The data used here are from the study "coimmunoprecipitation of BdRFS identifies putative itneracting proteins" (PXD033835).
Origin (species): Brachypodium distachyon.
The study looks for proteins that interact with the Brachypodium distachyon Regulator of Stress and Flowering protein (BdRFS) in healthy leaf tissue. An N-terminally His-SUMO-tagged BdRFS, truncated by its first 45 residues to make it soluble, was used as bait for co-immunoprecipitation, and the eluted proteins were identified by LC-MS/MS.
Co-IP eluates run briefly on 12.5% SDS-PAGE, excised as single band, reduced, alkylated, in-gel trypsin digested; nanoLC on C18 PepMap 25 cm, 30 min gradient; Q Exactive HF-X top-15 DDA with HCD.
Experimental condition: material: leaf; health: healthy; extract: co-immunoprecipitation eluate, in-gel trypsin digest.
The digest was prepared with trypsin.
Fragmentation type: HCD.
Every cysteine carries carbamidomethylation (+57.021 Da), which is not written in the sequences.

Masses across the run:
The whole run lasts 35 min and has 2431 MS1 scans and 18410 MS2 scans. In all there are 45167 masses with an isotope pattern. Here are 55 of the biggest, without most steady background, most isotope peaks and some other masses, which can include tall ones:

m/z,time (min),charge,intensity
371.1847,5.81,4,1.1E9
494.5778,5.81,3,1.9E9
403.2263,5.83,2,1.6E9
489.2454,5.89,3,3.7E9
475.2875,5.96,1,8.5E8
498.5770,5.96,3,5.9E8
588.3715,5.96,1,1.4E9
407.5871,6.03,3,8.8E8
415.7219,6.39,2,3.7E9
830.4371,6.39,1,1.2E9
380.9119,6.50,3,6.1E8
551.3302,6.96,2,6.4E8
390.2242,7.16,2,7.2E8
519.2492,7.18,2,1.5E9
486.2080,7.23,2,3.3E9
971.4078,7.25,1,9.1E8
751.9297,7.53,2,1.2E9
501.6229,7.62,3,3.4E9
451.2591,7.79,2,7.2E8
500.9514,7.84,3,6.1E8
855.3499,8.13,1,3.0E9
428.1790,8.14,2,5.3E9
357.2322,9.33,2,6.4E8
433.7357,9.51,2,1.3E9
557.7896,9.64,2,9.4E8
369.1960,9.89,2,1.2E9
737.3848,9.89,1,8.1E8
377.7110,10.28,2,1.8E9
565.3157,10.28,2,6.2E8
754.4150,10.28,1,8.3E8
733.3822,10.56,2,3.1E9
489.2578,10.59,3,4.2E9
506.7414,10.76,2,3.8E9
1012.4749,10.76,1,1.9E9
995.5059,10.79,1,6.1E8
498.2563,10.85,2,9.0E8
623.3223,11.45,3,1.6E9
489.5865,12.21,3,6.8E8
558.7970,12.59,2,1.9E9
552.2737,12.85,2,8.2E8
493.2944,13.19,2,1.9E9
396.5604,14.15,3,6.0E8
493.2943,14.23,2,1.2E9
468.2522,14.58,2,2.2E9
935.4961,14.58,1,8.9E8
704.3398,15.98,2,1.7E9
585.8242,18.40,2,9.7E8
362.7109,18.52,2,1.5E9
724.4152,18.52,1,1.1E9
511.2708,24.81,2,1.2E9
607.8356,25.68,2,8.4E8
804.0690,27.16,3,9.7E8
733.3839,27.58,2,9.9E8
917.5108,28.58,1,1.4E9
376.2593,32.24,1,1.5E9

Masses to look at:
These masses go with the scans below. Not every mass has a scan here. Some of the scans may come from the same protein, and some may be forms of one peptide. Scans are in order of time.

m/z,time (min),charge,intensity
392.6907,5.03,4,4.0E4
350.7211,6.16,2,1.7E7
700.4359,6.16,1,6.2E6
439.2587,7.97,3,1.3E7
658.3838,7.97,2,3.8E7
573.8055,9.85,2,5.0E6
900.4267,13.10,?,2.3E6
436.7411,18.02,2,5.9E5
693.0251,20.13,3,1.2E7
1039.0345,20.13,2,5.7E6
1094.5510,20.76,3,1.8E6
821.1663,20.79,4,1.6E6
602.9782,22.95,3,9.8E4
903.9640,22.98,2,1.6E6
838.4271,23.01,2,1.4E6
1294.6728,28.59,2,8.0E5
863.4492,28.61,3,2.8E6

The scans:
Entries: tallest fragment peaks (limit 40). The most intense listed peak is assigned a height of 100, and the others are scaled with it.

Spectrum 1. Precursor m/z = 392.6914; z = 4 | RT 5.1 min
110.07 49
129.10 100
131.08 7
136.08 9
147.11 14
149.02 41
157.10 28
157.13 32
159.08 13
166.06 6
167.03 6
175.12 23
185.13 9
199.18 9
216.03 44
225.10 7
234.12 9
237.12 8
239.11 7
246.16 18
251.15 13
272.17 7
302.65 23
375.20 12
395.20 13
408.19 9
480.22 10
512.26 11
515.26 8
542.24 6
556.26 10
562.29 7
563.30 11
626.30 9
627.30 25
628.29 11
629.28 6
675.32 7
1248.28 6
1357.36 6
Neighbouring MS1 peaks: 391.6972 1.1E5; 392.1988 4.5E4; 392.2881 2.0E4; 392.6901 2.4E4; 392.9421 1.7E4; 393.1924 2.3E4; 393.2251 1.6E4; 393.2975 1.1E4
Assignments:
m/z 175.12: y1
m/z 246.16: y2
m/z 375.20: y3
m/z 512.26: y4
m/z 675.32: y5
m/z 185.13: b2
m/z 157.13: a2
m/z 110.07: imm H
m/z 136.08: imm Y
Likeliest peptide: ALLHSSHM(ox)YHEAR (prob. 0.99)
From: Dihydrolipoyl dehydrogenase (LOC100823154, I1HF32)

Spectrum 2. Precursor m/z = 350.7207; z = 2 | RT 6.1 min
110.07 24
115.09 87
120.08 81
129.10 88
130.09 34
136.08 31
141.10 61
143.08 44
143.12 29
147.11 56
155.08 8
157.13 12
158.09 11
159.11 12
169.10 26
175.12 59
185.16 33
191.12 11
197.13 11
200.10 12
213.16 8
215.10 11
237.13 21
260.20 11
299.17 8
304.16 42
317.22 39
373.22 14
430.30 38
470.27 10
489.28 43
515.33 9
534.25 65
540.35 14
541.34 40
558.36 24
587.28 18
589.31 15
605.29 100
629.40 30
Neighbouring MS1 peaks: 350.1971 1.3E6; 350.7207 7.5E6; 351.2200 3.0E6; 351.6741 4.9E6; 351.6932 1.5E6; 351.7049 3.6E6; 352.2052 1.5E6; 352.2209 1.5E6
Assignments:
m/z 147.11: y1
m/z 260.20: y2
m/z 317.22: y3
m/z 430.30: y4
m/z 558.36: y5
m/z 629.40: y6
m/z 143.08: b2
m/z 129.10: y1-18
m/z 130.09: y1-17
m/z 541.34: y5-17
m/z 115.09: a2
m/z 299.17: internal-QLG
Likeliest peptide: AAQLGLK (prob. 0.98)
From: Dihydrolipoyl dehydrogenase (LOC100823154, I1HF32)

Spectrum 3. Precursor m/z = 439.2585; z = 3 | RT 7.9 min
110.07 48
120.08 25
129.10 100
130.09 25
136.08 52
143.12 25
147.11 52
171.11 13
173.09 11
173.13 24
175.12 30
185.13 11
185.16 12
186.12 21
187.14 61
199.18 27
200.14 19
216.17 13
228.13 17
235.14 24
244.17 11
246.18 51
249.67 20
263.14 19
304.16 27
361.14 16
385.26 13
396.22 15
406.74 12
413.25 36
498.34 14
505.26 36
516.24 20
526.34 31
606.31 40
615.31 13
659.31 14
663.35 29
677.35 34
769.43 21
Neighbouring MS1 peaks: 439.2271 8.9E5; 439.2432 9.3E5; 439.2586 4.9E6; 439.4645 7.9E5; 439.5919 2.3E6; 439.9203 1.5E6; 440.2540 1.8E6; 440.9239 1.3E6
Assignments:
m/z 147.11: y1
m/z 246.18: y2
m/z 505.26: y5
m/z 606.31: y6
m/z 677.35: y7
m/z 186.12: b2
m/z 413.25: b4
m/z 526.34: b5
m/z 129.10: y1-18
m/z 130.09: y1-17
m/z 396.22: b4-17
m/z 385.26: a4
m/z 498.34: a5
m/z 361.14: internal-TGSD
Likeliest peptide: GKNIIIATGSDVK (prob. 0.99)
From: Dihydrolipoyl dehydrogenase (LOC100823154, I1HF32)

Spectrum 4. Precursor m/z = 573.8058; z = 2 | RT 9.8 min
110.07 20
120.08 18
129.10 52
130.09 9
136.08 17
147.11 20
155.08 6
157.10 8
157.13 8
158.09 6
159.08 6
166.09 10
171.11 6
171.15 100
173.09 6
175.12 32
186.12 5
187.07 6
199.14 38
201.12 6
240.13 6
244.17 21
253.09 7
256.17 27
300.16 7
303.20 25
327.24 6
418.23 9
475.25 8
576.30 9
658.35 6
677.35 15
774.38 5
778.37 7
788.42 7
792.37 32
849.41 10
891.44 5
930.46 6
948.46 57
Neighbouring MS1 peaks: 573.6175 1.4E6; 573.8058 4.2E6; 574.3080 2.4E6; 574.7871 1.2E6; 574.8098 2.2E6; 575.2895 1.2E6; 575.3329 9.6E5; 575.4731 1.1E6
Assignments:
m/z 147.11: y1
m/z 303.20: y3
m/z 418.23: y4
m/z 576.30: y6
m/z 677.35: y7
m/z 792.37: y8
m/z 891.44: y9
m/z 948.46: y10
m/z 199.14: b2
m/z 256.17: b3
m/z 129.10: y1-18
m/z 130.09: y1-17
m/z 930.46: y10-18
m/z 171.15: a2
m/z 157.10: internal-VG
m/z 159.08: internal-TG
Likeliest peptide: VVGVDTTGDGVK (prob. 0.99)
From: Dihydrolipoyl dehydrogenase (LOC100823154, I1HF32)

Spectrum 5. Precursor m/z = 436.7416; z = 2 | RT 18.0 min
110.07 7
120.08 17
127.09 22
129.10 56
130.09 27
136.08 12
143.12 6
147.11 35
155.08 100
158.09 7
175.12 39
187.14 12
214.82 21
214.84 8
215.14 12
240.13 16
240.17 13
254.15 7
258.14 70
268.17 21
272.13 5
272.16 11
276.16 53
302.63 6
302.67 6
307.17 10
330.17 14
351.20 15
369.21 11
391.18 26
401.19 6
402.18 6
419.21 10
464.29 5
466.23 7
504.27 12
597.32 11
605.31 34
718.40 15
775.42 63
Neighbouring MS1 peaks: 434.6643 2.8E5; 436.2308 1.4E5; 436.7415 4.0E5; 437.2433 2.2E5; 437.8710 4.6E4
Assignments:
m/z 147.11: y1
m/z 276.16: y2
m/z 391.18: y3
m/z 504.27: y4
m/z 605.31: y5
m/z 718.40: y6
m/z 775.42: y7
m/z 155.08: b2
m/z 268.17: b3
m/z 369.21: b4
m/z 597.32: b6
m/z 129.10: y1-18
m/z 130.09: y1-17
m/z 258.14: y2-18
m/z 351.20: b4-18
m/z 464.29: b5-18
m/z 127.09: a2
m/z 240.17: a3
m/z 187.14: internal-IT-28
m/z 215.14: internal-IT
m/z 254.15: internal-GIT-18
m/z 272.16: internal-GIT
m/z 330.17: internal-TID
Likeliest peptide: PGITIDEK (prob. 0.99)
From: Dihydrolipoyl dehydrogenase (LOC100823154, I1HF32)

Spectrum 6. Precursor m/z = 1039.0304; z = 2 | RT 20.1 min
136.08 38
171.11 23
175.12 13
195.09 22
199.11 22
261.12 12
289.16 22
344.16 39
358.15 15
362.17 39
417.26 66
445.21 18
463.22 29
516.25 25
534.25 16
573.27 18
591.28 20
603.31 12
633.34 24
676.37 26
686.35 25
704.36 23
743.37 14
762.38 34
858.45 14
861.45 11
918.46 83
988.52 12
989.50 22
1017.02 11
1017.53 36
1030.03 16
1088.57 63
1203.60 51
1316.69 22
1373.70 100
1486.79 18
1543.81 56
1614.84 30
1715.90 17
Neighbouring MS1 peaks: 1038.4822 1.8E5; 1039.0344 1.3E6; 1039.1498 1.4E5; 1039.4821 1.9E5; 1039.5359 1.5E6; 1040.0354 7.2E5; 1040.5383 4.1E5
Assignments:
m/z 175.12: y1
m/z 289.16: y3
m/z 417.26: y4
m/z 633.34: y6
m/z 762.38: y7
m/z 861.45: y8
m/z 918.46: y9
m/z 1017.53: y10
m/z 1088.57: y11
m/z 1203.60: y12
m/z 1316.69: y13
m/z 1373.70: y14
m/z 1486.79: y15
m/z 1543.81: y16
m/z 1614.84: y17
m/z 1715.90: y18
m/z 858.45: y18^2
m/z 988.52: y20^2
m/z 199.11: b2
m/z 362.17: b3
m/z 463.22: b4
m/z 534.25: b5
m/z 591.28: b6
m/z 704.36: b7
m/z 989.50: b10
m/z 344.16: b3-18
m/z 445.21: b4-18
m/z 516.25: b5-18
m/z 573.27: b6-18
m/z 686.35: b7-18
m/z 743.37: b8-18
m/z 171.11: a2
m/z 676.37: a7
m/z 1030.03: precursor-18^2
m/z 261.12: internal-PY
m/z 603.31: internal-PYTAGL
m/z 136.08: imm Y
Likeliest peptide: TPYTAGLGLDAVGVETDKGGR (prob. 0.99)
From: Dihydrolipoyl dehydrogenase (LOC100823154, I1HF32)

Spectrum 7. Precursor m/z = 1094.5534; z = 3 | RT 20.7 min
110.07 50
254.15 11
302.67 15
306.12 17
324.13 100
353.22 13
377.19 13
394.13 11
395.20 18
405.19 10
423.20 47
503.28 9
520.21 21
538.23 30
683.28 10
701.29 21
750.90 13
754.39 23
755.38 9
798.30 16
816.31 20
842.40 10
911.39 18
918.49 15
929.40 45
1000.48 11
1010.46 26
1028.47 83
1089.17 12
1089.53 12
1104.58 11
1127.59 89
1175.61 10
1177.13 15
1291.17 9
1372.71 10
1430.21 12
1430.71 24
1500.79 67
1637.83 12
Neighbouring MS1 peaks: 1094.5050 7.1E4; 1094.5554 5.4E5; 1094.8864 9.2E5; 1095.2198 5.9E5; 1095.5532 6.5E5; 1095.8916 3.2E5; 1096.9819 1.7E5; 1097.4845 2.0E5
Assignments:
m/z 503.28: y4
m/z 918.49: y8
m/z 1104.58: y10
m/z 1175.61: y11
m/z 1500.79: y14
m/z 750.90: y14^2
m/z 1637.83: y15
m/z 1127.59: y21^2
m/z 1177.13: y22^2
m/z 1291.17: y24^2
m/z 1372.71: y25^2
m/z 1430.21: y26^2
m/z 324.13: b3
m/z 423.20: b4
m/z 538.23: b5
m/z 701.29: b6
m/z 816.31: b7
m/z 929.40: b8
m/z 1028.47: b9
m/z 1089.53: b20^2
m/z 306.12: b3-18
m/z 405.19: b4-18
m/z 520.21: b5-18
m/z 683.28: b6-18
m/z 798.30: b7-18
m/z 911.39: b8-18
m/z 1010.46: b9-18
m/z 395.20: a4
m/z 1000.48: a9
m/z 254.15: internal-VPG
m/z 353.22: internal-VPGV
m/z 394.13: internal-DYD
m/z 110.07: imm H
m/z 1430.71: y26^2 13C
Likeliest peptide: EGHVDYDLVPGVVYTHPEVASVGKTEEQVK (prob. 0.90)
From: Dihydrolipoyl dehydrogenase (LOC100823154, I1HF32)

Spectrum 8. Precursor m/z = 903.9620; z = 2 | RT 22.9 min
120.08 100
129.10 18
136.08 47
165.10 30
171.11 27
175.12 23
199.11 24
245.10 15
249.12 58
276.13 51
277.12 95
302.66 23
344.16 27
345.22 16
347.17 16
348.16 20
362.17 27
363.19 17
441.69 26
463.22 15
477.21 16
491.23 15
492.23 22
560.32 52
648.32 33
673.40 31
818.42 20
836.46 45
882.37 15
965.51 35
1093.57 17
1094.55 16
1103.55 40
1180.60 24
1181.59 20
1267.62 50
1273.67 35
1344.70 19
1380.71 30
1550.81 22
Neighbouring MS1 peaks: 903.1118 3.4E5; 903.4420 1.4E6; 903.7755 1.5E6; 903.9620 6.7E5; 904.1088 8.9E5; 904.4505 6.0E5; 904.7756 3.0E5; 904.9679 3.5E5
Against scan 6, the neutral mass is about 270.14 Da lighter. Shared peaks include that scan's b2, b3 and b4. Shifted by that mass: that scan's y7 to 492.23 (y4 here), y9 to 648.32 (y6 here), y11 to 818.42 (y8 here), y14 to 1103.55 (y11 here), y16 to 1273.67 (y13 here).
Assignments:
m/z 363.19: y3
m/z 492.23: y4
m/z 648.32: y6
m/z 818.42: y8
m/z 1103.55: y11
m/z 1273.67: y13
m/z 1344.70: y14
m/z 199.11: b2
m/z 362.17: b3
m/z 463.22: b4
m/z 129.10: y1-18
m/z 344.16: b3-18
m/z 171.11: a2
m/z 136.08: imm Y
Likeliest peptide: TPYTAGLGLDAVGVETDK (prob. 0.99)
From: Dihydrolipoyl dehydrogenase (LOC100823154, I1HF32)

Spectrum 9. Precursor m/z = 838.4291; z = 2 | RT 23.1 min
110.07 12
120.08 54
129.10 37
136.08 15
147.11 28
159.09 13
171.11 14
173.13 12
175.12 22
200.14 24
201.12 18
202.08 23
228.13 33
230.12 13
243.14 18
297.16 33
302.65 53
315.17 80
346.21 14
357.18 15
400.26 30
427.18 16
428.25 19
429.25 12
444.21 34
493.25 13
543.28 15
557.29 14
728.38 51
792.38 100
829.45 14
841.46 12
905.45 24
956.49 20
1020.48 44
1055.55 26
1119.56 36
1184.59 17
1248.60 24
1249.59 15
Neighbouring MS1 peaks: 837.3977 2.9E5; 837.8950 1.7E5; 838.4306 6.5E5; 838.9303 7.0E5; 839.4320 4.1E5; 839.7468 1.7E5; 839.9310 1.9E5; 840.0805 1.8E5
Assignments:
m/z 147.11: y1
m/z 346.21: y3
m/z 493.25: y4
m/z 792.38: y7
m/z 905.45: y8
m/z 1020.48: y9
m/z 1119.56: y10
m/z 1248.60: y11
m/z 201.12: b2
m/z 315.17: b3
m/z 428.25: b4
m/z 557.29: b5
m/z 129.10: y1-18
m/z 429.25: y4-64
m/z 728.38: y7-64
m/z 841.46: y8-64
m/z 956.49: y9-64
m/z 1055.55: y10-64
m/z 297.16: b3-18
m/z 173.13: a2
m/z 400.26: a4
m/z 200.14: internal-NL-28
m/z 202.08: internal-SN
m/z 228.13: internal-NL
m/z 243.14: internal-LE
m/z 357.18: internal-NLE
m/z 444.21: internal-SNLE
Likeliest peptide: ISNLEVDLPAMM(ox)AQK (prob. 0.95)
From: Dihydrolipoyl dehydrogenase (LOC100823154, I1HF32)

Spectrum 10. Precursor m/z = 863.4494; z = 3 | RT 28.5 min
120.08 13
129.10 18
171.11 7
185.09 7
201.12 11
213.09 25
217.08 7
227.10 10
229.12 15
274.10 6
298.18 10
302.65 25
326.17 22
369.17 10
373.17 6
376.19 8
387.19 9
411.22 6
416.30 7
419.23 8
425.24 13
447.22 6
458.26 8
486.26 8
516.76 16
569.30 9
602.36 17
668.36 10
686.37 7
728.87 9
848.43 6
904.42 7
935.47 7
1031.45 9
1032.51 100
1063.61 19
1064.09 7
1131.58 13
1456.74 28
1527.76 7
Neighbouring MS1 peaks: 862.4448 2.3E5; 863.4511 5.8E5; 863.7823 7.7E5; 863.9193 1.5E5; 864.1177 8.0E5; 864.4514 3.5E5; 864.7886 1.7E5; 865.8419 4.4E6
Assignments:
m/z 416.30: y3
m/z 602.36: y5
m/z 848.43: y7
m/z 935.47: y8
m/z 1032.51: y9
m/z 516.76: y9^2
m/z 1131.58: y10
m/z 1456.74: y13
m/z 728.87: y13^2
m/z 171.11: b2
m/z 387.19: b4
m/z 486.26: b5
m/z 686.37: b7
m/z 129.10: y1-18
m/z 369.17: b4-18
m/z 569.30: b6-18
m/z 668.36: b7-18
m/z 458.26: a5
m/z 185.09: internal-PS
m/z 201.12: internal-VT
m/z 213.09: internal-PD
m/z 217.08: internal-SE
m/z 229.12: internal-EV
m/z 274.10: internal-GSE
m/z 326.17: internal-PDI
m/z 373.17: internal-GSEV
m/z 376.19: internal-VEF
m/z 425.24: internal-PDIV
m/z 447.22: internal-VEFA
m/z 120.08: imm F
Likeliest peptide: LGSEVTVVEFAPDIVPSMDGEIRK (prob. 0.99)
From: Dihydrolipoyl dehydrogenase (LOC100823154, I1HF32)

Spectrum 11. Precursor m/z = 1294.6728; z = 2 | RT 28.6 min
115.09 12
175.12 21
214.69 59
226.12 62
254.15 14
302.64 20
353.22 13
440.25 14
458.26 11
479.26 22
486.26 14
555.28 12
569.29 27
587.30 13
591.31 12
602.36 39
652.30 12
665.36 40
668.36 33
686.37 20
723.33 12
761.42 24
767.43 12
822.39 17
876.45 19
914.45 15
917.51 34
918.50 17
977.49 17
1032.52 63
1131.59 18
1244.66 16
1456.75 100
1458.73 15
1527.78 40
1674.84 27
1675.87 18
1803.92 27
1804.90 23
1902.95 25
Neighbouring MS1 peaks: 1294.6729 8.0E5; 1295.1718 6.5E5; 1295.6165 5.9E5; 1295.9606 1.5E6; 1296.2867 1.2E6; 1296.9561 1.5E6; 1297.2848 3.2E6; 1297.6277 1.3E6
Same neutral mass as scan 10, at another charge and at about the same time. Shared peaks include that scan's b5, b7, y5, y9, y10 and y13.
Assignments:
m/z 602.36: y5
m/z 1032.52: y9
m/z 1131.59: y10
m/z 1244.66: y11
m/z 1456.75: y13
m/z 1527.78: y14
m/z 1674.84: y15
m/z 1803.92: y16
m/z 1902.95: y17
m/z 486.26: b5
m/z 587.30: b6
m/z 686.37: b7
m/z 569.29: b6-18
m/z 668.36: b7-18
m/z 767.43: b8-18
m/z 458.26: a5
Likeliest peptide: LGSEVTVVEFAPDIVPSMDGEIRK (prob. 0.90)
From: Dihydrolipoyl dehydrogenase (LOC100823154, I1HF32)

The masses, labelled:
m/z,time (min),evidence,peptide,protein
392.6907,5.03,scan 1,ALLHSSHM(ox)YHEAR,Dihydrolipoyl dehydrogenase (I1HF32)
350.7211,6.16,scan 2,AAQLGLK,Dihydrolipoyl dehydrogenase (I1HF32)
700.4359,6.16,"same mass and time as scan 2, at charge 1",AAQLGLK,Dihydrolipoyl dehydrogenase (I1HF32)
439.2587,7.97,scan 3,GKNIIIATGSDVK,Dihydrolipoyl dehydrogenase (I1HF32)
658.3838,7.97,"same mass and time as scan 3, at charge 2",GKNIIIATGSDVK,Dihydrolipoyl dehydrogenase (I1HF32)
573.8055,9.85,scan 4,VVGVDTTGDGVK,Dihydrolipoyl dehydrogenase (I1HF32)
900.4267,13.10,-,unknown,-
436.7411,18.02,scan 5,PGITIDEK,Dihydrolipoyl dehydrogenase (I1HF32)
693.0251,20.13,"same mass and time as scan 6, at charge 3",TPYTAGLGLDAVGVETDKGGR,Dihydrolipoyl dehydrogenase (I1HF32)
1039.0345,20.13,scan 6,TPYTAGLGLDAVGVETDKGGR,Dihydrolipoyl dehydrogenase (I1HF32)
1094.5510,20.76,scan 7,EGHVDYDLVPGVVYTHPEVASVGKTEEQVK,Dihydrolipoyl dehydrogenase (I1HF32)
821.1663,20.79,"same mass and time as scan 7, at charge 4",EGHVDYDLVPGVVYTHPEVASVGKTEEQVK,Dihydrolipoyl dehydrogenase (I1HF32)
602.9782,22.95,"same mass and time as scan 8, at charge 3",TPYTAGLGLDAVGVETDK,Dihydrolipoyl dehydrogenase (I1HF32)
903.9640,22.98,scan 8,TPYTAGLGLDAVGVETDK,Dihydrolipoyl dehydrogenase (I1HF32)
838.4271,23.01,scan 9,ISNLEVDLPAMM(ox)AQK,Dihydrolipoyl dehydrogenase (I1HF32)
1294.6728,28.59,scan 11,LGSEVTVVEFAPDIVPSMDGEIRK,Dihydrolipoyl dehydrogenase (I1HF32)
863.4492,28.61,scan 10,LGSEVTVVEFAPDIVPSMDGEIRK,Dihydrolipoyl dehydrogenase (I1HF32)

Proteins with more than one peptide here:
- Scans 1, 2, 3, 4, 5, 6, 7, 8, 9, 10 and 11: 10 peptides of Dihydrolipoyl dehydrogenase (LOC100823154, I1HF32). These scans cover residues 58-64, 88-100, 110-124, 173-185, 188-195, 232-255, 274-285, 311-331 and 376-405 of its 503 residues.